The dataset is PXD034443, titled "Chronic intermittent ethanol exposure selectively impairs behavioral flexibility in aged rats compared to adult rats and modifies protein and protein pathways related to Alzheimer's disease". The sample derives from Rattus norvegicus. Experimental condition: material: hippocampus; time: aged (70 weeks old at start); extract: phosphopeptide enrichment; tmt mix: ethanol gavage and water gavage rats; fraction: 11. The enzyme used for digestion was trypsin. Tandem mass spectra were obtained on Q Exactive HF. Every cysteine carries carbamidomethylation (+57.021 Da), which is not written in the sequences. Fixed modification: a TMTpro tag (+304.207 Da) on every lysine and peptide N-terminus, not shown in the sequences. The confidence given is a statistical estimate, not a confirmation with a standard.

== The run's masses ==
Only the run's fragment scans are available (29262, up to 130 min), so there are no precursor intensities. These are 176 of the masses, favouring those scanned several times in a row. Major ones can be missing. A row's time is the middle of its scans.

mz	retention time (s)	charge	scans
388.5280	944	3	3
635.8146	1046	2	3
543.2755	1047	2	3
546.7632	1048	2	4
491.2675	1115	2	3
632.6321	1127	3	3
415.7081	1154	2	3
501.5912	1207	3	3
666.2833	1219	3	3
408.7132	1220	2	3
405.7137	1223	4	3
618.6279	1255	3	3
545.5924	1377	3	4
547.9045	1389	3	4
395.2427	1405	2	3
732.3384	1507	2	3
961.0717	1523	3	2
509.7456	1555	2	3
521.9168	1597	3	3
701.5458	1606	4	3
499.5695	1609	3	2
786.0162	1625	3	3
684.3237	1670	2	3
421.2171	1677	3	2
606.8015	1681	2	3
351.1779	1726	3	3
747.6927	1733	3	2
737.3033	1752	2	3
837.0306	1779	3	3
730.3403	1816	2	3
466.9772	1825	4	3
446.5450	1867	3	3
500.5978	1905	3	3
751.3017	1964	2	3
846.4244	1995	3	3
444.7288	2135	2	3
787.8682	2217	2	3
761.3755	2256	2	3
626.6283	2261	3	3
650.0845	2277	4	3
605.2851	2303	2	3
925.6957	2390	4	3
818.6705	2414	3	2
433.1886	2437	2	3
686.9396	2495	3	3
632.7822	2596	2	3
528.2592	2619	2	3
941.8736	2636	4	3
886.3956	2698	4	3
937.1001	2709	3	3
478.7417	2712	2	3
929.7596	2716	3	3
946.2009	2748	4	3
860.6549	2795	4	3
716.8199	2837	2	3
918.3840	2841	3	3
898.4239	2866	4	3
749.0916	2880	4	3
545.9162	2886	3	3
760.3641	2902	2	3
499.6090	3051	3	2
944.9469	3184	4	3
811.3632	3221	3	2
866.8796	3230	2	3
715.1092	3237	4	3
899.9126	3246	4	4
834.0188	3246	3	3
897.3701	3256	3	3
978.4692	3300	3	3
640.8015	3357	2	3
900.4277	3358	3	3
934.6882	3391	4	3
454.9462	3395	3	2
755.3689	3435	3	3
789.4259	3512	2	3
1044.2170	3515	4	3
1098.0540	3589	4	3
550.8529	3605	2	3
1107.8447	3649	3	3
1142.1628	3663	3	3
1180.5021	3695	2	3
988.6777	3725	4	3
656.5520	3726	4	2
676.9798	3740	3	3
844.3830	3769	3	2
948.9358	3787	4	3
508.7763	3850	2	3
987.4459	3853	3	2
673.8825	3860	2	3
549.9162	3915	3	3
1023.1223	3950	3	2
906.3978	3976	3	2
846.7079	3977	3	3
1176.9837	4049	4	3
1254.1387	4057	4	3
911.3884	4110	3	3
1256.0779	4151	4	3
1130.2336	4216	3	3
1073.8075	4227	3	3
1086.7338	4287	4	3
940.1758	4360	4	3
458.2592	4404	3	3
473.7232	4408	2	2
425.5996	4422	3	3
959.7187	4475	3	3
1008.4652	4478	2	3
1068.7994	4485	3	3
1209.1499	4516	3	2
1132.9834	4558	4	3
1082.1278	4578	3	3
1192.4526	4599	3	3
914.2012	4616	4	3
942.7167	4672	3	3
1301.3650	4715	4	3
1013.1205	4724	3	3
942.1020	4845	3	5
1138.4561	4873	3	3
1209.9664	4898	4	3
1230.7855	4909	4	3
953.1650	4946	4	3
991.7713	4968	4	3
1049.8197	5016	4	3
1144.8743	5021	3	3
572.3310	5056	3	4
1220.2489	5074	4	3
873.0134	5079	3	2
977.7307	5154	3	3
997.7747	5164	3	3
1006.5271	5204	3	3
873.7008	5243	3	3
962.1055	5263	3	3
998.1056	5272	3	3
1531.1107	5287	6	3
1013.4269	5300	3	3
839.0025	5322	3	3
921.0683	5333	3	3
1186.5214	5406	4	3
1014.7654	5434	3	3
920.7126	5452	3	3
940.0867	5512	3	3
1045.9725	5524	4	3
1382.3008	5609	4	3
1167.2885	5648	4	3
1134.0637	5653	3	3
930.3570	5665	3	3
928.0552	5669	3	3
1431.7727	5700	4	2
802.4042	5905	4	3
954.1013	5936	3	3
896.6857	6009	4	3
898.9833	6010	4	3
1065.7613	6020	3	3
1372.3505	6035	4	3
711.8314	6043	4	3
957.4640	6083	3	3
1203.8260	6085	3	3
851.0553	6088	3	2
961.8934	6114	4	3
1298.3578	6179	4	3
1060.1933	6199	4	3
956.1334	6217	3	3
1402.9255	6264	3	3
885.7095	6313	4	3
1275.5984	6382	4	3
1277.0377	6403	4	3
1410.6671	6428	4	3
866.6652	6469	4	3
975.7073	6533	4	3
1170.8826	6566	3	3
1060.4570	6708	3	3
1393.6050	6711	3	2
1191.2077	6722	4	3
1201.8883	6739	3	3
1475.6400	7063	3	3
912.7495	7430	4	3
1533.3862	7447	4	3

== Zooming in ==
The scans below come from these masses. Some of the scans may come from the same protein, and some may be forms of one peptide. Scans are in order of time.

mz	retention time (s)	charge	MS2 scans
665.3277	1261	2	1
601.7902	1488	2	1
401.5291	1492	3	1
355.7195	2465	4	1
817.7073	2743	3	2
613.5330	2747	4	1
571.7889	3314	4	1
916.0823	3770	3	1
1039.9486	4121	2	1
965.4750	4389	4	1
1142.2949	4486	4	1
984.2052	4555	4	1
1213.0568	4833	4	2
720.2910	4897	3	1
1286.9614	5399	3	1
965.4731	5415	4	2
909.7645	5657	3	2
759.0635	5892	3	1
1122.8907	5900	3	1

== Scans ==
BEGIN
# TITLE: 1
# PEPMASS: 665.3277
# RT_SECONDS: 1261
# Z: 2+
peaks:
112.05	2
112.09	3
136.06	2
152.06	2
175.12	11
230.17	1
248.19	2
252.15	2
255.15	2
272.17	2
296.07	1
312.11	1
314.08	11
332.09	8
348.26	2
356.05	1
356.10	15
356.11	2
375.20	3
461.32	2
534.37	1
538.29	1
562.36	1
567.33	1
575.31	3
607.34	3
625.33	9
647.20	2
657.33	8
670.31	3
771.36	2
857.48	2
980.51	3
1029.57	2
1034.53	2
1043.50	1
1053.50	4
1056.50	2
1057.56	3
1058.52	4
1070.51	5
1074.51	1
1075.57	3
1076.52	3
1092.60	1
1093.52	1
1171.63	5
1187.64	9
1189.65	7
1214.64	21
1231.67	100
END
Match: RTPS[Phospho]EAER
How sure: probable
Source protein: Numb-like protein (Numbl, A1L1I3)
Fragment assignments: 175.12 [y1], 375.20 [y3], 670.31 [y6-H3PO4], 1057.56 [b7-H3PO4], 112.09 [imm. R-NH3], 857.48 [b5-H3PO4], 461.32 [b1], 771.36 [y7-H3PO4], 562.36 [b2], 534.37 [a2]

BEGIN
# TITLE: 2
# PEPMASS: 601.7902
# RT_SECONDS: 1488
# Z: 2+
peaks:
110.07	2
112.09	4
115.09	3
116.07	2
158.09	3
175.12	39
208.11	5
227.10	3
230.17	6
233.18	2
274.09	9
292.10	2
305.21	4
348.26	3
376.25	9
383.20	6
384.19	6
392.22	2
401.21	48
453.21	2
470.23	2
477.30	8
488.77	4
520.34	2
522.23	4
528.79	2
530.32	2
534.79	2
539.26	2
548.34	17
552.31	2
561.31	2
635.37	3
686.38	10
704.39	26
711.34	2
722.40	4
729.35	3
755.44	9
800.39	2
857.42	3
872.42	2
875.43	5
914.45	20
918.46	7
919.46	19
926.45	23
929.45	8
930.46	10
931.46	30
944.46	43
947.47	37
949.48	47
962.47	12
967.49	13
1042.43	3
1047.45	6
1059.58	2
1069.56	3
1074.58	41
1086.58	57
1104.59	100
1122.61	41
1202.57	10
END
Match: ATASS[Phospho]PER
How sure: secure
Source protein: StAR-related lipid transfer domain containing 7 (Stard7, D3ZXY9)
Fragment assignments: 401.21 [y3], 175.12 [y1], 704.39 [b5-H3PO4], 548.34 [b3], 1202.57 [p], 376.25 [b1], 477.30 [b2], 384.19 [y3-NH3], 383.20 [y3-H2O], 305.21 [cleaved tag], 112.09 [imm. R-NH3], 158.09 [y1-NH3], 635.37 [b4], 348.26 [a1], 729.35 [y7-H3PO4], 470.23 [y4-H3PO4], 520.34 [a3], 530.32 [b3-H2O]

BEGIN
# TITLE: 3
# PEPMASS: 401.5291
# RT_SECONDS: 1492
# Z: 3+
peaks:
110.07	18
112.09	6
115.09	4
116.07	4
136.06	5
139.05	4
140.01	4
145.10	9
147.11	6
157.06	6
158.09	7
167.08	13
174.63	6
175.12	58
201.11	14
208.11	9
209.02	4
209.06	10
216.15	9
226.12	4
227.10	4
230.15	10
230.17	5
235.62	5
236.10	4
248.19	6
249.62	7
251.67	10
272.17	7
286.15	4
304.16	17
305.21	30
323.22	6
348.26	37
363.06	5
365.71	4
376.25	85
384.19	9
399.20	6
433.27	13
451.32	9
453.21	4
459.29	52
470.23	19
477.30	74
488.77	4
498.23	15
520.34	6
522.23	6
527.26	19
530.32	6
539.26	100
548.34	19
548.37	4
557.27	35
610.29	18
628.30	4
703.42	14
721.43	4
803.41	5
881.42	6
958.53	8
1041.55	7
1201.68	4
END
The same neutral mass as scan 2, at another charge and at about the same time. The peaks in common include that scan's b1, b2, b3 and y1.
Match: ATASS[Phospho]PER
How sure: secure
Source protein: StAR-related lipid transfer domain containing 7 (Stard7, D3ZXY9)
Fragment assignments: 376.25 [b1], 477.30 [b2], 175.12 [y1], 459.29 [b2-H2O], 348.26 [a1], 557.27 [y5-H3PO4], 305.21 [cleaved tag], 470.23 [y4-H3PO4], 548.34 [b3], 304.16 [y2], 201.11 [y3++], 384.19 [y3-NH3], 158.09 [y1-NH3], 520.34 [a3], 112.09 [imm. R-NH3], 530.32 [b3-H2O], 235.62 [y4-H3PO4++], 227.10 [int(PE)], 286.15 [y2-H2O], 628.30 [y6-H3PO4]

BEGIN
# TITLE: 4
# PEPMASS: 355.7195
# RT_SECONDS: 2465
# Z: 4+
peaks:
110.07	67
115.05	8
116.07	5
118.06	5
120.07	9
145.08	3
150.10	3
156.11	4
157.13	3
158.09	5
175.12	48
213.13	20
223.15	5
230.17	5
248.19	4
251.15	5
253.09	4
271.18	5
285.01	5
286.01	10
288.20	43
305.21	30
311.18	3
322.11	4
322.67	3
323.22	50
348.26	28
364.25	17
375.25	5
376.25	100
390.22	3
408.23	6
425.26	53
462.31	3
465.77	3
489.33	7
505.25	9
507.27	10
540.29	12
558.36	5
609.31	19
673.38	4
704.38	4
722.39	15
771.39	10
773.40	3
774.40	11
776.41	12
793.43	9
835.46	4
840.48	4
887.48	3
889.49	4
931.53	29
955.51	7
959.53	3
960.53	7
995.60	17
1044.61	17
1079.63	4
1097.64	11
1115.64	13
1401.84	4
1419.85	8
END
Match: unidentified

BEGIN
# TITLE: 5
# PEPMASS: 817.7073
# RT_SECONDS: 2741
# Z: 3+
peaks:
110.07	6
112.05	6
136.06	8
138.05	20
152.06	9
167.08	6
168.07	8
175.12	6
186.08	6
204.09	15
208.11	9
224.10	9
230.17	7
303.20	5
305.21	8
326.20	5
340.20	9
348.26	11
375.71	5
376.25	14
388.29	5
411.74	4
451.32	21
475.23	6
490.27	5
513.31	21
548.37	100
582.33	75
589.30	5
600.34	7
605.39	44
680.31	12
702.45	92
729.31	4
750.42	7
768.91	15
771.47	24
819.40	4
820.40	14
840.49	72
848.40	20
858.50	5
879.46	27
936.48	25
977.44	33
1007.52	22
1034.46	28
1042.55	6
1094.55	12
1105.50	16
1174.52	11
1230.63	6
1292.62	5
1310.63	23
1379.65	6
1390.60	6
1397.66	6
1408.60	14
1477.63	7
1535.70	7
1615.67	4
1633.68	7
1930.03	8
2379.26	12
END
Match: AHS[Phospho]PAEGASTDSSS[Phospho]PGPK
How sure: probable
Source protein: Folliculin (Flcn, Q76JQ2)
Fragment assignments: 548.37 [y2], 702.45 [y4], 582.33 [b3-H3PO4], 605.39 [y3], 977.44 [b6], 1034.46 [b7], 879.46 [b6-H3PO4], 936.48 [b7-H3PO4], 771.47 [y5-H3PO4], 1310.63 [b11-H3PO4], 1007.52 [b8-H3PO4], 513.31 [b2], 451.32 [y1], 848.40 [b5], 1105.50 [b8], 376.25 [b1], 820.40 [a5], 1408.60 [b11], 680.31 [b3], 1094.55 [b9-H3PO4], 348.26 [a1], 1174.52 [b9-H2O], 340.20 [b4-H3PO4++], 305.21 [cleaved tag], 1477.63 [b12-H2O], 750.42 [b5-H3PO4], 110.07 [imm. H], 1390.60 [b11-H2O], 1397.66 [b12-H3PO4], 375.71 [b5-H3PO4++], 303.20 [y3++], 858.50 [y6-H3PO4]

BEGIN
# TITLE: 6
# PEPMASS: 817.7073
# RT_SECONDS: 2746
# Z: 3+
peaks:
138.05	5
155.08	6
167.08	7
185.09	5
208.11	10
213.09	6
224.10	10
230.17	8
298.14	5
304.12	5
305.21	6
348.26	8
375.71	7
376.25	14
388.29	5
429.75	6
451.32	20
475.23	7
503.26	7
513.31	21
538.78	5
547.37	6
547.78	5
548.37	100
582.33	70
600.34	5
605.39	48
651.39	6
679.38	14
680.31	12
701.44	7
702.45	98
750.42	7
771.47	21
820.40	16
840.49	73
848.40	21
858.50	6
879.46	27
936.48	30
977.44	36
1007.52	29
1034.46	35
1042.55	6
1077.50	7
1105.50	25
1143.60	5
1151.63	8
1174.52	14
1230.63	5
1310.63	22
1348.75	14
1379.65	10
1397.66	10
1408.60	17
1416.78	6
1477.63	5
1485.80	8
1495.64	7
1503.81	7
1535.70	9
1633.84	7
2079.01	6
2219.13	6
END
The same precursor as scan 5 and at about the same time. The peaks in common include that scan's b6, b7, b8, b11, y1, y2, y3 and y4.
Match: AHS[Phospho]PAEGASTDSSS[Phospho]PGPK
How sure: probable
Source protein: Folliculin (Flcn, Q76JQ2)
Fragment assignments: 548.37 [y2], 702.45 [y4], 582.33 [b3-H3PO4], 605.39 [y3], 977.44 [b6], 1034.46 [b7], 936.48 [b7-H3PO4], 1007.52 [b8-H3PO4], 879.46 [b6-H3PO4], 1105.50 [b8], 1310.63 [b11-H3PO4], 848.40 [b5], 771.47 [y5-H3PO4], 513.31 [b2], 451.32 [y1], 1408.60 [b11], 820.40 [a5], 1174.52 [b9-H2O], 376.25 [b1], 679.38 [b4-H3PO4], 680.31 [b3], 1397.66 [b12-H3PO4], 348.26 [a1], 750.42 [b5-H3PO4], 1495.64 [b12], 375.71 [b5-H3PO4++], 1077.50 [a8], 305.21 [cleaved tag], 858.50 [y6-H3PO4], 429.75 [y6-H3PO4++], 155.08 [int(PG)], 304.12 [int(STD)], 547.78 [b9-H3PO4++], 1477.63 [b12-H2O], 298.14 [int(PAE)]

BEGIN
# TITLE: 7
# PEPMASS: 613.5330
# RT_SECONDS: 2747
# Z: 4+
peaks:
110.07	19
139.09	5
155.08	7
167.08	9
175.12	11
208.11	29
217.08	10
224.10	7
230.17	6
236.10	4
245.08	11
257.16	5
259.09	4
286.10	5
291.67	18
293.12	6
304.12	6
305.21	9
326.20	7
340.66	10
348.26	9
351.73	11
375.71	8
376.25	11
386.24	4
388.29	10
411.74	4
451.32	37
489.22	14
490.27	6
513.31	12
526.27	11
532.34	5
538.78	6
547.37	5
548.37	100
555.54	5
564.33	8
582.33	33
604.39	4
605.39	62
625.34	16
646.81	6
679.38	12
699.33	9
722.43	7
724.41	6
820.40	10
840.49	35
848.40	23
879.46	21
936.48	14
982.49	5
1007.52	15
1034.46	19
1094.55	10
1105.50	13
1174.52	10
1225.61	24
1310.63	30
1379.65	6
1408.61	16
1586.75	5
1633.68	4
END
Same neutral mass as scan 5, in a different charge state and at about the same time. Recurring here: scan 5's b2, b5, b7, b8, b11, y1, y2 and y3.
Match: AHS[Phospho]PAEGASTDSSS[Phospho]PGPK
How sure: probable
Source protein: Folliculin (Flcn, Q76JQ2)
Fragment assignments: 548.37 [y2], 605.39 [y3], 451.32 [y1], 582.33 [b3-H3PO4], 1310.63 [b11-H3PO4], 848.40 [b5], 879.46 [b6-H3PO4], 110.07 [imm. H], 1034.46 [b7], 291.67 [b3-H3PO4++], 1408.61 [b11], 1007.52 [b8-H3PO4], 936.48 [b7-H3PO4], 489.22 [b6++], 1105.50 [b8], 679.38 [b4-H3PO4], 513.31 [b2], 376.25 [b1], 351.73 [y4++], 1174.52 [b9-H2O], 217.08 [int(TD)], 340.66 [b3++], 1094.55 [b9-H3PO4], 820.40 [a5], 305.21 [cleaved tag], 348.26 [a1], 699.33 [b12-H3PO4++], 375.71 [b5-H3PO4++], 155.08 [int(PG)], 257.16 [b2++], 386.24 [y5-H3PO4++]

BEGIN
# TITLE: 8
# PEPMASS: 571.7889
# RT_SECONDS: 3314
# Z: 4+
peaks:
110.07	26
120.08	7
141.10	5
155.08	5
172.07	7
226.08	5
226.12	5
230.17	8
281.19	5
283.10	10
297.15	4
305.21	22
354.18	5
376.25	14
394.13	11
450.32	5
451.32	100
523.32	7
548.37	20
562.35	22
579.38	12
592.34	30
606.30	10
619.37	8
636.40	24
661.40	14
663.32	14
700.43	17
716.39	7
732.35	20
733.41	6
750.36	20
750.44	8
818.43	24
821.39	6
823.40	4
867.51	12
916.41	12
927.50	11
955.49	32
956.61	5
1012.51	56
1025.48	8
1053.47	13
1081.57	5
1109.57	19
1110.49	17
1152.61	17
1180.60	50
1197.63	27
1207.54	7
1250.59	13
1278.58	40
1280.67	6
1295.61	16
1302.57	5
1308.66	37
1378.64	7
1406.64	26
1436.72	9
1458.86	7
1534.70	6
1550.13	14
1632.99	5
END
Match: AFS[Phospho]PEHGPAQQNGQK
How sure: secure
Source protein: Shisa family member 9 (Shisa9, A0A8I6ACW8)
Fragment assignments: 451.32 [y1], 1012.51 [b7-H3PO4], 1180.60 [b9-H3PO4], 1278.58 [b9], 1308.66 [b10-H3PO4], 955.49 [b6-H3PO4], 592.34 [b3-H3PO4], 1406.64 [b10], 110.07 [imm. H], 818.43 [b5-H3PO4], 636.40 [y3], 562.35 [y2-NH3], 305.21 [cleaved tag], 1109.57 [b8-H3PO4], 1110.49 [b7], 376.25 [b1], 1053.47 [b6], 1250.59 [a9], 579.38 [y2], 916.41 [b5], 1436.72 [b11-H3PO4], 750.44 [y4], 1025.48 [a6], 619.37 [y3-NH3], 1207.54 [b8], 172.07 [int(NG)], 1378.64 [a10], 523.32 [b2], 120.08 [imm. F], 733.41 [y4-NH3], 1534.70 [b11], 155.08 [int(GP)], 226.12 [int(GPA)], 354.18 [int(GPAQ)], 297.15 [int(PAQ)]

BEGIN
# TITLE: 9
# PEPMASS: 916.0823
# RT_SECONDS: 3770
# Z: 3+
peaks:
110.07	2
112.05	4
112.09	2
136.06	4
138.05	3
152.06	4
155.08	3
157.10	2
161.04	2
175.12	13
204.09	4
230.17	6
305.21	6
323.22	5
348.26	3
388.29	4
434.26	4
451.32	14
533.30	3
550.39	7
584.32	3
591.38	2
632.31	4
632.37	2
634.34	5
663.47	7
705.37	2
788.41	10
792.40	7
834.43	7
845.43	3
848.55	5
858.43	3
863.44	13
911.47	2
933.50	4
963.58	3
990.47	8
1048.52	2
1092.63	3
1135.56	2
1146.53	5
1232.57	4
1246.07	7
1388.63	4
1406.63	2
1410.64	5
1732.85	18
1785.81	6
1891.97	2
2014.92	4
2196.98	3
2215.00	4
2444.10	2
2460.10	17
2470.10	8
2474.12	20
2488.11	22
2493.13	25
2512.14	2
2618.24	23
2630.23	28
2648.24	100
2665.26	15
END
Match: EAEASAPGVQEES[Phospho]SSN[Deamidated]RAAWER
How sure: probable
Source protein: PHD finger protein 24 (Phf24, A0A8I6GMB9)
Fragment assignments: 2474.12 [b21-H3PO4], 175.12 [y1], 863.44 [b6], 788.41 [y6], 990.47 [y8], 792.40 [b5], 1785.81 [y16-H3PO4], 305.21 [cleaved tag], 634.34 [b3], 1146.53 [y10-H3PO4], 434.26 [b1], 2215.00 [y21-H3PO4], 632.31 [y5], 2014.92 [y19-H3PO4], 845.43 [b6-H2O], 705.37 [b4], 112.09 [imm. R-NH3]

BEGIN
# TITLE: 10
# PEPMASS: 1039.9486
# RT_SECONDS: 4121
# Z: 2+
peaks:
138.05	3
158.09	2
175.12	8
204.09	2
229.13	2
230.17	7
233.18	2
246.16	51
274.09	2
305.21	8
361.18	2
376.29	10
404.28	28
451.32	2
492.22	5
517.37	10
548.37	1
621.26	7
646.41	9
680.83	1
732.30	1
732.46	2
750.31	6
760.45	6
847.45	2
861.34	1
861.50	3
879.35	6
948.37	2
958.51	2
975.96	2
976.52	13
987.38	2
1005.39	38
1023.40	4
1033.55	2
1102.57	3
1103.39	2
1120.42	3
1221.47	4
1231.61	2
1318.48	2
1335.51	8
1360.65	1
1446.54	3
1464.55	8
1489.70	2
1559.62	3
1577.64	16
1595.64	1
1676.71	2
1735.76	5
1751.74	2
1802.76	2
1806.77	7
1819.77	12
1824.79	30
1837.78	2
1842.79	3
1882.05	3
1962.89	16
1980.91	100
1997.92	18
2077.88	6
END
Match: VIENTDGS[Phospho]EEEMDAR
How sure: secure
Source protein: Myosin-11 (Fragments) (Myh11, Q63862)
Fragment assignments: 246.16 [y2], 1005.39 [y9-H3PO4], 404.28 [b1], 1577.64 [y14-H3PO4], 976.52 [b6], 517.37 [b2], 376.29 [a1], 646.41 [b3], 175.12 [y1], 1335.51 [y12-H3PO4], 1464.55 [y13-H3PO4], 305.21 [cleaved tag], 621.26 [y5], 750.31 [y6], 760.45 [b4], 879.35 [y7], 1735.76 [b13-H3PO4], 492.22 [y4], 1221.47 [y11-H3PO4], 1120.42 [y10-H3PO4], 1102.57 [b8-H3PO4], 861.50 [b5], 1231.61 [b9-H3PO4], 361.18 [y3], 948.37 [y8-H3PO4], 1033.55 [b7], 158.09 [y1-NH3], 958.51 [b6-H2O], 229.13 [y2-NH3], 1489.70 [b11-H3PO4], 732.46 [a4], 1360.65 [b10-H3PO4], 861.34 [y7-H2O], 732.30 [y6-H2O]

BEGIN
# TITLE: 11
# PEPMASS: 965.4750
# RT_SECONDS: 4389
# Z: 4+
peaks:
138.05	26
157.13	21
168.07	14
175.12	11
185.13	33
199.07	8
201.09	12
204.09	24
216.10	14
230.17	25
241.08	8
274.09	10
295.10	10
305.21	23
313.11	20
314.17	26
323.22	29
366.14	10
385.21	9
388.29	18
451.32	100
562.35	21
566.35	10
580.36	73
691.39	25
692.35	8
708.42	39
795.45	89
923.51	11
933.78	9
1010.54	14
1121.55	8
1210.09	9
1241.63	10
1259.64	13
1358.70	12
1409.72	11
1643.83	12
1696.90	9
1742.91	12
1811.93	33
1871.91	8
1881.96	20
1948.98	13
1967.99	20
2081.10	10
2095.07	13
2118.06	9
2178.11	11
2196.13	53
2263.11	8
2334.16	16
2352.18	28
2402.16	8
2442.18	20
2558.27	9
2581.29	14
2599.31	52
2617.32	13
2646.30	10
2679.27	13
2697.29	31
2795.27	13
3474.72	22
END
Match: LAEAPSCSVSISHVGPIADSS[Phospho]PAGSSSQSQEK
How sure: favoured
Not ruled out: LAEAPSCSVSISHVGPIADS[Phospho]SPAGSSSQSQEK (outside chance)
Same sequence; the site is what is uncertain.
Source protein: PHD finger protein 24 (Phf24, A0A8I6GMB9)
Fragment assignments, assuming the first: 451.32 [y1], 795.45 [y4], 580.36 [y2], 2196.13 [b19], 708.42 [y3], 185.13 [int(IA)], 2352.18 [b21-H3PO4], 691.39 [y3-NH3], 305.21 [cleaved tag], 562.35 [y2-H2O], 157.13 [int(IA-CO)], 216.10 [int(SQ)], 1010.54 [y6], 1643.83 [b13], 1742.91 [b14], 201.09 [int(AE)], 923.51 [y5], 1409.72 [y11], 2178.11 [b19-H2O], 2081.10 [b18], 1241.63 [y9], 2118.06 [y19-H3PO4]

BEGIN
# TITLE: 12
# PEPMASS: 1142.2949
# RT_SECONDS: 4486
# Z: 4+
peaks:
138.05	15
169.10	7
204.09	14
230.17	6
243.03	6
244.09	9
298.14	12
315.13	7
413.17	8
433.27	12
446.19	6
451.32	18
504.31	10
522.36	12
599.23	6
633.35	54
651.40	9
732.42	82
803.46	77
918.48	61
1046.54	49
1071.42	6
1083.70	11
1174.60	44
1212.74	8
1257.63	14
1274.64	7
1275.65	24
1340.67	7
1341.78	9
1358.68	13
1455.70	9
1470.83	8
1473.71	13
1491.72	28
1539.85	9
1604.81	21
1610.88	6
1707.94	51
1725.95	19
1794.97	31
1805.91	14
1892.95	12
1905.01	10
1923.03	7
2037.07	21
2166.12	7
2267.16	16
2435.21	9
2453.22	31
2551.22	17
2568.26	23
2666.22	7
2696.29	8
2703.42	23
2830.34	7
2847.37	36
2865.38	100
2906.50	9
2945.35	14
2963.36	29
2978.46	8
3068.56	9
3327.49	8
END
Match: QAEVADQQTTDLPAENGETENQSPAS[Phospho]EEEKEAK
How sure: probable
Source protein: High-mobility group nucleosome binding domain 1 (Hmgn1, Q5U1W8)
Fragment assignments: 732.42 [b4], 803.46 [b5], 918.48 [b6], 633.35 [b3], 1707.94 [y10-H3PO4], 1046.54 [b7], 1174.60 [b8], 2453.22 [y17-H3PO4], 1794.97 [y11-H3PO4], 1491.72 [b11], 1275.65 [b9], 2037.07 [y13-H3PO4], 1604.81 [b12], 451.32 [y1], 2551.22 [y17], 2267.16 [y15-H3PO4], 1257.63 [b9-H2O], 1805.91 [y10], 2945.35 [y21-NH3], 1473.71 [b11-H2O], 1358.68 [b10-H2O], 433.27 [b1], 298.14 [int(PAE)], 522.36 [y2], 1892.95 [y11], 1083.70 [y4], 504.31 [b2], 651.40 [y3], 244.09 [int(DQ)], 1539.85 [y8-H3PO4], 1341.78 [y6], 1470.83 [y7], 2696.29 [y19-H3PO4], 1212.74 [y5], 169.10 [int(PA)], 2166.12 [y14-H3PO4], 1923.03 [y12-H3PO4], 315.13 [int(ADQ)], 1610.88 [y9-H3PO4], 446.19 [int(QTTD)]

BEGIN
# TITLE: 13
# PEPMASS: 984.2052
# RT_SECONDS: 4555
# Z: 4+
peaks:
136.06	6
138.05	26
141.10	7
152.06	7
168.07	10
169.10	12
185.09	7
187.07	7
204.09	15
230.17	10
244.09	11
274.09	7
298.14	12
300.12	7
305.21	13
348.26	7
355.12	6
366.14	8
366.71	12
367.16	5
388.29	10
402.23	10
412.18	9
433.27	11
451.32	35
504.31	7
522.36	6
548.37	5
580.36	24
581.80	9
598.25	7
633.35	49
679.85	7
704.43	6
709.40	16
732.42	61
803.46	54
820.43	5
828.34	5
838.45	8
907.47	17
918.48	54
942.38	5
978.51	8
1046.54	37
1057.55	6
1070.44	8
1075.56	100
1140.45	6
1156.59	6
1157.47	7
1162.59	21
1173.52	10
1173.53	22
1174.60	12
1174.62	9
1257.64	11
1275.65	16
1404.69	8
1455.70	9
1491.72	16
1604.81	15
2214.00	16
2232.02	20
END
Relative to scan 12, the neutral mass is about 632.36 Da lighter. Shared peaks include scan 12's b5, b6, b7, b8, b9, b11, b12 and y1. Shifted by that mass: that scan's y10 to 1173.53 (y7 here).
Match: QAEVADQQTTDLPAENGETENQSPAS[Phospho]EEEK
How sure: secure
Source protein: High-mobility group nucleosome binding domain 1 (Hmgn1, Q5U1W8)
Fragment assignments: 1075.56 [y7-H3PO4], 732.42 [b4], 918.48 [b6], 803.46 [b5], 633.35 [b3], 1046.54 [b7], 451.32 [y1], 580.36 [y2], 1173.53 [y7], 1162.59 [y8-H3PO4], 2232.02 [y18-H3PO4], 907.47 [y5-H3PO4], 709.40 [y3], 1491.72 [b11], 1275.65 [b9], 1604.81 [b12], 305.21 [cleaved tag], 169.10 [int(PA)], 1174.60 [b8], 298.14 [int(PAE)], 433.27 [b1], 244.09 [int(DQ)], 1257.64 [b9-H2O], 412.18 [int(PAEN)], 581.80 [y8-H3PO4++], 978.51 [y6-H3PO4], 1404.69 [y10-H3PO4], 838.45 [y4], 187.07 [int(AD)], 185.09 [int(SP)], 504.31 [b2], 141.10 [int(PA-CO)], 598.25 [int(PAENGE)], 704.43 [a4], 1156.59 [b8-H2O], 820.43 [y4-H2O]

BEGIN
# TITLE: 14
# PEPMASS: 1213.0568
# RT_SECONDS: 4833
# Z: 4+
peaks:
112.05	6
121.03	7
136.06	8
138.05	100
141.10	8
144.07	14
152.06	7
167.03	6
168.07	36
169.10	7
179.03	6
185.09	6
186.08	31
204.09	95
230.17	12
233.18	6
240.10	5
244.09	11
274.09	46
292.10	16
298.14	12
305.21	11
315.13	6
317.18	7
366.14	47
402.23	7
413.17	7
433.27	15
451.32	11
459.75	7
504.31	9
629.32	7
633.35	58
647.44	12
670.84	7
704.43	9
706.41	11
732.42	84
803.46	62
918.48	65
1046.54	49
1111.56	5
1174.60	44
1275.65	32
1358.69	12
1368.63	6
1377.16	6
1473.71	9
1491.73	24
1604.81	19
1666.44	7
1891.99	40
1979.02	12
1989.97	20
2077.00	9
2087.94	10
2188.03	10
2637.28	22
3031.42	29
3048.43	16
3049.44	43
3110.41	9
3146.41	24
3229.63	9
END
Match: QAEVADQQTTDLPAENGETENQSPAS[Phospho]EEEKEAKS[Phospho]D at M+1
How sure: favoured
Not ruled out: QAEVADQQTTDLPAEN[Deamidated]GETENQSPAS[Phospho]EEEKEAKS[Phospho]D (outside chance); QAEVADQQTTDLPAENGETENQS[Phospho]PASEEEKEAKS[Phospho]D at M+1 (outside chance)
Source protein: High-mobility group nucleosome binding domain 1 (Hmgn1, Q5U1W8)
Fragment assignments, assuming the first: 732.42 [b4], 918.48 [b6], 803.46 [b5], 633.35 [b3], 1046.54 [b7], 1174.60 [b8], 1275.65 [b9], 1491.73 [b11], 3146.41 [y23-H3PO4], 1989.97 [y12-H3PO4], 1604.81 [b12], 433.27 [b1], 1358.69 [b10-H2O], 298.14 [int(PAE)], 706.41 [y4-H3PO4], 244.09 [int(DQ)], 305.21 [cleaved tag], 2087.94 [y12], 1473.71 [b11-H2O], 504.31 [b2], 704.43 [a4], 2077.00 [y13-H3PO4], 141.10 [int(PA-CO)], 169.10 [int(PA)], 315.13 [int(ADQ)], 185.09 [int(SP)]

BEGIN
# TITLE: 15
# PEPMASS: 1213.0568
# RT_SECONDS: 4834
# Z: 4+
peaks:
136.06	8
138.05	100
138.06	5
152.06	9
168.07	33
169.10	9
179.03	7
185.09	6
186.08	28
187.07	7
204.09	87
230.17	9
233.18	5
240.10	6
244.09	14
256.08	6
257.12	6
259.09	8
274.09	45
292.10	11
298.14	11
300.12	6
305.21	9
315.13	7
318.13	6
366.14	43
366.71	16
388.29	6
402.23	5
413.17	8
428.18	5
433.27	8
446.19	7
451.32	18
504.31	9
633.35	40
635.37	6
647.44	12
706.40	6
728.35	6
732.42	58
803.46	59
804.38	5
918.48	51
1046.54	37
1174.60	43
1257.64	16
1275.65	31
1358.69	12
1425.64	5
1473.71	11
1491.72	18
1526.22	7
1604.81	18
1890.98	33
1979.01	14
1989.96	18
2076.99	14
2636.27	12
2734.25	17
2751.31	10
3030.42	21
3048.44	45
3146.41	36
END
Match: QAEVADQQTTDLPAENGETENQSPAS[Phospho]EEEKEAKS[Phospho]D at M+1
How sure: favoured
Not ruled out: QAEVADQQTTDLPAENGETENQS[Phospho]PASEEEKEAKS[Phospho]D at M+1 (outside chance)
Same sequence; the site is what is uncertain.
Source protein: High-mobility group nucleosome binding domain 1 (Hmgn1, Q5U1W8)
Fragment assignments, assuming the first: 803.46 [b5], 732.42 [b4], 918.48 [b6], 1174.60 [b8], 633.35 [b3], 1046.54 [b7], 3146.41 [y23-H3PO4], 1275.65 [b9], 1491.72 [b11], 1604.81 [b12], 1989.96 [y12-H3PO4], 1257.64 [b9-H2O], 2076.99 [y13-H3PO4], 244.09 [int(DQ)], 1358.69 [b10-H2O], 1473.71 [b11-H2O], 298.14 [int(PAE)], 504.31 [b2], 169.10 [int(PA)], 305.21 [cleaved tag], 433.27 [b1], 259.09 [int(EE)], 315.13 [int(ADQ)], 187.07 [int(AD)], 446.19 [int(QTTD)], 300.12 [int(TTD-H2O)], 257.12 [int(QQ)], 706.40 [y4-H3PO4], 318.13 [int(TTD)], 185.09 [int(SP)], 635.37 [y3-H3PO4], 804.38 [y4]

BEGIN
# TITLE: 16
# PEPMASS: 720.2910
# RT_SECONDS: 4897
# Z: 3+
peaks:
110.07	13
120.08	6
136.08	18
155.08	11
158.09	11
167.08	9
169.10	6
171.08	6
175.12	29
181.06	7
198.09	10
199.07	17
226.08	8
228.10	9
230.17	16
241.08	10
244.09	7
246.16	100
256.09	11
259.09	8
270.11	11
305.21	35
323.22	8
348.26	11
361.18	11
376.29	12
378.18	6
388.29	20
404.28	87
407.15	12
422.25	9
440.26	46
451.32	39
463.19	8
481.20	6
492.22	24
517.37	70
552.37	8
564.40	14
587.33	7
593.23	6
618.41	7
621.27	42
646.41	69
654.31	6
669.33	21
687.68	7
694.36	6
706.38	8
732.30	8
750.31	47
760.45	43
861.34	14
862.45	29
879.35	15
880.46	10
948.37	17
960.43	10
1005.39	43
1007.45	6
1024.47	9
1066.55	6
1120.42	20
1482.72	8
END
Against scan 10, the neutral mass is about 79.97 Da heavier. Shared peaks include that scan's b4, y1, y2, y3, y4, y5, y6 and y7.
Match: VIENT[Phospho]DGS[Phospho]EEEMDAR
How sure: secure
Source protein: Myosin-11 (Fragments) (Myh11, Q63862)
Fragment assignments: 246.16 [y2], 404.28 [b1], 517.37 [b2], 646.41 [b3], 750.31 [y6], 760.45 [b4], 1005.39 [y9-H3PO4], 621.27 [y5], 305.21 [cleaved tag], 175.12 [y1], 492.22 [y4], 1120.42 [y10-H3PO4], 948.37 [y8-H3PO4], 879.35 [y7], 861.34 [y7-H2O], 376.29 [a1], 361.18 [y3], 158.09 [y1-NH3], 241.08 [int(EE-H2O)], 226.08 [int(EN-H2O)], 259.09 [int(EE)], 732.30 [y6-H2O], 618.41 [a3], 244.09 [int(EN)]

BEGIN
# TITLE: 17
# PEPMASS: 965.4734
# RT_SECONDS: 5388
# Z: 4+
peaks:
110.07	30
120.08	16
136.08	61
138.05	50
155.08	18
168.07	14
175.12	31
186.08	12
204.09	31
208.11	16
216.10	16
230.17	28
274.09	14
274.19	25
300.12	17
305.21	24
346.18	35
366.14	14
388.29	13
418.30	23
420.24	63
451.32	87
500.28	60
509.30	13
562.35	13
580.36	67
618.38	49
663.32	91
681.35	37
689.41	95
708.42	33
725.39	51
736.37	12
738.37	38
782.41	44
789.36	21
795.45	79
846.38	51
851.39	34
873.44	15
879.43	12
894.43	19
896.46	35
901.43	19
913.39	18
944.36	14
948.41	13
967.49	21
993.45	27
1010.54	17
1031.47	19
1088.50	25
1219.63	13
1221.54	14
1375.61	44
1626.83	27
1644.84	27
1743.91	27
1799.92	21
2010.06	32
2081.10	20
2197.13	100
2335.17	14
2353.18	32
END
Match: LAEAPSCSVSISHVGPIADSS[Phospho]PAGSSSQSQEK
How sure: uncertain
Not ruled out: LAEAPSCSVSISHVGPIADSSPAGSS[Phospho]SQSQEK (outside chance); LAEAPSCSVSISHVGPIADSSPAGS[Phospho]SSQSQEK (outside chance); LAEAPSCSVSISHVGPIADS[Phospho]SPAGSSSQSQEK (outside chance)
Same sequence; the site is what is uncertain.
Source protein: PHD finger protein 24 (Phf24, A0A8I6GMB9)
Fragment assignments, assuming the first: 689.41 [b4], 451.32 [y1], 795.45 [y4], 580.36 [y2], 618.38 [b3], 708.42 [y3], 2010.06 [b17], 110.07 [imm. H], 305.21 [cleaved tag], 418.30 [b1], 1799.92 [b15], 2081.10 [b18], 1010.54 [y6], 216.10 [int(AGS)], 1219.63 [b9], 562.35 [y2-H2O]

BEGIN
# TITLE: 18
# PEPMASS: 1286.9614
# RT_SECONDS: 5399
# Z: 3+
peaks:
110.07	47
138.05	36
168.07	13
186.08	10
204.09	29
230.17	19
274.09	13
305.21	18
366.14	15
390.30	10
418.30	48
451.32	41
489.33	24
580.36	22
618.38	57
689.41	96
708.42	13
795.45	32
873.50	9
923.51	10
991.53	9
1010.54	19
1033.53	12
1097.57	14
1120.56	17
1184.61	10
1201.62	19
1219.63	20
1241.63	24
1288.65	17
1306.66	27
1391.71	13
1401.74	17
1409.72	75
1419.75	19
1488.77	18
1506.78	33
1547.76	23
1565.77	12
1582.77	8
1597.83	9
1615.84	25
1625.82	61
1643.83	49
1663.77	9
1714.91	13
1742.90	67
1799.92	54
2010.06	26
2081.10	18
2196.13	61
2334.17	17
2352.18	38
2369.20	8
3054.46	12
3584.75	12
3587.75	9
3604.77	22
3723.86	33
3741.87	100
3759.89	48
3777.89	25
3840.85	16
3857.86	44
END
Match: LAEAPSCSVSISHVGPIADSS[Phospho]PAGSSSQSQEK
How sure: probable
Source protein: PHD finger protein 24 (Phf24, A0A8I6GMB9)
Fragment assignments: 689.41 [b4], 1409.72 [y11], 1742.90 [b14], 1625.82 [b13-H2O], 2196.13 [b19], 618.38 [b3], 1799.92 [b15], 1643.83 [b13], 418.30 [b1], 110.07 [imm. H], 451.32 [y1], 2352.18 [b21-H3PO4], 1506.78 [b12], 795.45 [y4], 1306.66 [b10], 2010.06 [b17], 1615.84 [a13], 489.33 [b2], 1241.63 [y9], 580.36 [y2], 1219.63 [b9], 1419.75 [b11], 1010.54 [y6], 1201.62 [b9-H2O], 305.21 [cleaved tag], 1488.77 [b12-H2O], 2081.10 [b18], 1401.74 [b11-H2O], 1120.56 [b8], 1288.65 [b10-H2O], 1097.57 [y7], 1391.71 [y11-H2O], 1714.91 [a14], 708.42 [y3], 1565.77 [y13-H3PO4], 1033.53 [b7], 923.51 [y5], 390.30 [a1], 1184.61 [y8], 873.50 [b6]

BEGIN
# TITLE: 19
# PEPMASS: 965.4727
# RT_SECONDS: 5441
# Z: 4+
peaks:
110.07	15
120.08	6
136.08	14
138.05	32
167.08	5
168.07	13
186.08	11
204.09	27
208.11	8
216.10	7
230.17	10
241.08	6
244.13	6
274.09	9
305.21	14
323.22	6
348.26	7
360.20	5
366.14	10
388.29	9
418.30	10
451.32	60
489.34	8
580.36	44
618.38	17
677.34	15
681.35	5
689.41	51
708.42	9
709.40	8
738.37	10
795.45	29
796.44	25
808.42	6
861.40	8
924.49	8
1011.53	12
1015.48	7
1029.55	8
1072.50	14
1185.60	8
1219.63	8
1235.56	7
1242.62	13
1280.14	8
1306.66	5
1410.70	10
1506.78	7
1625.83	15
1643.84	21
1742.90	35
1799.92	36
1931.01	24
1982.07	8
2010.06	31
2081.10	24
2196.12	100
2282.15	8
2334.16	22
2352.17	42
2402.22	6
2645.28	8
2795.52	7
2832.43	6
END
Match: LAEAPSCSVSISHVGPIADSSPAGSSS[Phospho]QSQEK
How sure: outside chance
Not ruled out: LAEAPSCSVSISHVGPIADSSPAGSS[Phospho]SQSQEK (outside chance); LAEAPSCSVSISHVGPIADSSPAGS[Phospho]SSQSQEK (outside chance); LAEAPSCSVSISHVGPIADSS[Phospho]PAGSSSQSQEK (outside chance)
Same sequence; the site is what is uncertain.
Source protein: PHD finger protein 24 (Phf24, A0A8I6GMB9)
Fragment assignments, assuming the first: 2196.12 [b19], 451.32 [y1], 689.41 [b4], 580.36 [y2], 2352.17 [b21-H2O], 1799.92 [b15], 1742.90 [b14], 2010.06 [b17], 795.45 [y4], 2081.10 [b18], 1643.84 [b13], 618.38 [b3], 110.07 [imm. H], 1625.83 [b13-H2O], 1072.50 [y6-H2O], 305.21 [cleaved tag], 418.30 [b1], 708.42 [y3], 489.34 [b2], 1982.07 [a17], 1185.60 [b21++], 1219.63 [b9], 216.10 [int(QS)], 1506.78 [b12], 1306.66 [b10]

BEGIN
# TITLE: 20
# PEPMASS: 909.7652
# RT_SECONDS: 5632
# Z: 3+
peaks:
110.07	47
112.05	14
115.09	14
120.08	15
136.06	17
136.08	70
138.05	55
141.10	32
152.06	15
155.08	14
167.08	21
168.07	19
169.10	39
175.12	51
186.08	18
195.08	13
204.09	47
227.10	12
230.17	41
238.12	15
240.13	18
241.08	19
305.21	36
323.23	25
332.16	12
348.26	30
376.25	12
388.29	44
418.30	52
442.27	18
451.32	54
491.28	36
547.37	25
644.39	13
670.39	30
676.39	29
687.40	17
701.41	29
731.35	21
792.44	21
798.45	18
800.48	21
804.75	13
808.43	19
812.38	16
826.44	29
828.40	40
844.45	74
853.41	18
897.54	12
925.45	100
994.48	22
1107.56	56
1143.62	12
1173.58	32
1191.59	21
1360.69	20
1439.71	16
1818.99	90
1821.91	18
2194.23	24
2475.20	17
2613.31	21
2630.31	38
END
Match: HIDSSPYSPAYLS[Phospho]PPPESGWR
How sure: secure
Source protein: CREB-regulated transcription coactivator 2 (Crtc2, Q3LRZ1)
Fragment assignments: 925.45 [y8], 844.45 [b5], 136.08 [imm. Y], 1107.56 [y10-H3PO4], 175.12 [y1], 110.07 [imm. H], 828.40 [y7], 305.21 [cleaved tag], 1173.58 [b8-H2O], 670.39 [b3], 826.44 [b5-H2O], 994.48 [y9-H3PO4], 1191.59 [b8], 731.35 [y6], 442.27 [b1], 332.16 [int(PAY)]

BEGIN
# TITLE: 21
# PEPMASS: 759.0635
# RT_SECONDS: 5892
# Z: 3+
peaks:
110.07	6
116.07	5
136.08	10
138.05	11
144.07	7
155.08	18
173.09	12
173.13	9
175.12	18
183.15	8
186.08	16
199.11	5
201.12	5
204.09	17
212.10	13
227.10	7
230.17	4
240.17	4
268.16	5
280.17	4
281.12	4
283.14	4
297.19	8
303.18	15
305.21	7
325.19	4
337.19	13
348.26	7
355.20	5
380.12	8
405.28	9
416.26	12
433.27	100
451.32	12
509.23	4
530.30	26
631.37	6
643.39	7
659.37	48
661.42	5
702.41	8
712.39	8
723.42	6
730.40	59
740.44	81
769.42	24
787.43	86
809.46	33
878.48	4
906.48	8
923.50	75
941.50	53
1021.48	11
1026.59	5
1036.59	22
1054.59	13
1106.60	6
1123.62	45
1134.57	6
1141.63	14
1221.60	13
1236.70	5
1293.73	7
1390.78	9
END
Match: QPEAGPGLSLNS[Phospho]PINIQR
How sure: secure
Source protein: FERM and PDZ domain-containing protein 4 (Frmpd3, A0A8I5ZZJ0)
Fragment assignments: 433.27 [b1], 787.43 [b5], 740.44 [y6], 730.40 [b4], 941.50 [b7], 659.37 [b3], 809.46 [y7-H3PO4], 530.30 [y4], 769.42 [b5-H2O], 175.12 [y1], 155.08 [int(GP)], 303.18 [y2], 1141.63 [b9], 1054.59 [b8], 1221.60 [y10], 212.10 [int(GPG)], 416.26 [y3], 1021.48 [y8], 173.13 [int(LS-CO)], 405.28 [a1], 1390.78 [y13-H3PO4], 702.41 [a4], 712.39 [b4-H2O], 1293.73 [y12-H3PO4], 643.39 [y5], 305.21 [cleaved tag], 227.10 [int(PE)], 723.42 [y6-NH3], 631.37 [a3], 1134.57 [y9], 355.20 [int(PGLS)], 1026.59 [a8], 201.12 [int(LS)], 268.16 [int(PGL)], 199.11 [int(PE-CO)], 509.23 [int(PEAGPG)], 325.19 [int(PIN)], 283.14 [int(AGPG)]

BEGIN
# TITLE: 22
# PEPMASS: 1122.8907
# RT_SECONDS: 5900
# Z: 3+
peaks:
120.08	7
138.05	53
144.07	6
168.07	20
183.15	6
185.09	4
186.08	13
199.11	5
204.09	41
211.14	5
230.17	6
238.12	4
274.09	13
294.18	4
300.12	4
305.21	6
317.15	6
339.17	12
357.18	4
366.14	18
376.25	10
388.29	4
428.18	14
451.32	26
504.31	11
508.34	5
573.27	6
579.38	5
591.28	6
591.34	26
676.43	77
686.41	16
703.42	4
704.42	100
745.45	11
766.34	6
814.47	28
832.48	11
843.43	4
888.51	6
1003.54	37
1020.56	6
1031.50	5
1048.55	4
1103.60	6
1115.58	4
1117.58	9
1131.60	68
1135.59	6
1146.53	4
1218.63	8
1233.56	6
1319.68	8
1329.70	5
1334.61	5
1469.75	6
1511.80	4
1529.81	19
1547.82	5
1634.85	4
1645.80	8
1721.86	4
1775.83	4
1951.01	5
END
Match: AQSLPSDQPTGTFSPLTTSDTSS[Phospho]PQK
How sure: secure
Source protein: non-specific serine/threonine protein kinase (Pak6, A0ABK0LCF1)
Fragment assignments: 704.42 [b4], 676.43 [y3], 1131.60 [b8], 1003.54 [b7], 591.34 [b3], 451.32 [y1], 686.41 [b4-H2O], 428.18 [int(PSDQ)], 745.45 [y4-H3PO4], 832.48 [y5-H3PO4], 504.31 [b2], 376.25 [b1], 1645.80 [y12], 120.08 [imm. F], 1469.75 [b12-H2O], 1233.56 [y8], 1103.60 [a8], 305.21 [cleaved tag], 591.28 [int(PTGTFS)], 888.51 [b6], 1135.59 [y8-H3PO4], 183.15 [int(LP-CO)], 579.38 [y2], 1329.70 [b10], 1334.61 [y9], 1031.50 [y6], 1547.82 [y12-H3PO4], 199.11 [int(PT)], 211.14 [int(LP)], 185.09 [int(PS)], 843.43 [y4], 300.12 [int(PSD)], 357.18 [int(PTGT)], 1146.53 [y7], 1721.86 [b14], 1048.55 [y7-H3PO4]

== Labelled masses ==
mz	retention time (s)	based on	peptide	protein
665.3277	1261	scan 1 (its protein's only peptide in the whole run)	RTPS[Phospho]EAER	Numbl (rests on one peptide)
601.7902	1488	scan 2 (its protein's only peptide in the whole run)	ATASS[Phospho]PER	Stard7 (rests on one peptide)
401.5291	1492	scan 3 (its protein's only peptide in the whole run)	ATASS[Phospho]PER	Stard7 (rests on one peptide)
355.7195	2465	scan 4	not assigned	-
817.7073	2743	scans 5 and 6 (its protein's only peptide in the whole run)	AHS[Phospho]PAEGASTDSSS[Phospho]PGPK	Flcn (rests on one peptide)
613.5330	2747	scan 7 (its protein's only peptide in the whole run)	AHS[Phospho]PAEGASTDSSS[Phospho]PGPK	Flcn (rests on one peptide)
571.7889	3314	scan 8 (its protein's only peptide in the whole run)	AFS[Phospho]PEHGPAQQNGQK	Shisa9 (rests on one peptide)
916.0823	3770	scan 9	EAEASAPGVQEES[Phospho]SSN[Deamidated]RAAWER	Phf24
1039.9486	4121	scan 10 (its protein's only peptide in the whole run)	VIENTDGS[Phospho]EEEMDAR	Myh11 (rests on one peptide)
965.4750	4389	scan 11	LAEAPSCSVSISHVGPIADSS[Phospho]PAGSSSQSQEK (site uncertain)	Phf24
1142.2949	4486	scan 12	QAEVADQQTTDLPAENGETENQSPAS[Phospho]EEEKEAK	Hmgn1
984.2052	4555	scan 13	QAEVADQQTTDLPAENGETENQSPAS[Phospho]EEEK	Hmgn1
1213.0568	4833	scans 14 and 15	QAEVADQQTTDLPAENGETENQSPAS[Phospho]EEEKEAKS[Phospho]D at M+1 (modification uncertain)	Hmgn1
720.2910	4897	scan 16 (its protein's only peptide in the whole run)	VIENT[Phospho]DGS[Phospho]EEEMDAR	Myh11 (rests on one peptide)
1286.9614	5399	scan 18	LAEAPSCSVSISHVGPIADSS[Phospho]PAGSSSQSQEK	Phf24
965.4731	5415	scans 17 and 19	LAEAPSCSVSISHVGPIADSS[Phospho]PAGSSSQSQEK (site uncertain)	Phf24
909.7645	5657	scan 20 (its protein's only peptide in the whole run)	HIDSSPYSPAYLS[Phospho]PPPESGWR	Crtc2 (rests on one peptide)
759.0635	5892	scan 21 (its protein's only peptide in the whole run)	QPEAGPGLSLNS[Phospho]PINIQR	Frmpd3 (rests on one peptide)
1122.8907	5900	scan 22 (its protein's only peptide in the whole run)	AQSLPSDQPTGTFSPLTTSDTSS[Phospho]PQK	Pak6 (rests on one peptide)

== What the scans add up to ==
- Scans 9, 11, 17, 18 and 19: 2 peptides of PHD finger protein 24 (Phf24, A0A8I6GMB9). These scans cover residues 60-81 and 328-359 of its 400 residues.
- Scans 12, 13, 14 and 15: 3 peptides of High-mobility group nucleosome binding domain 1 (Hmgn1, Q5U1W8). These scans cover residues 62-96 of its 96 residues.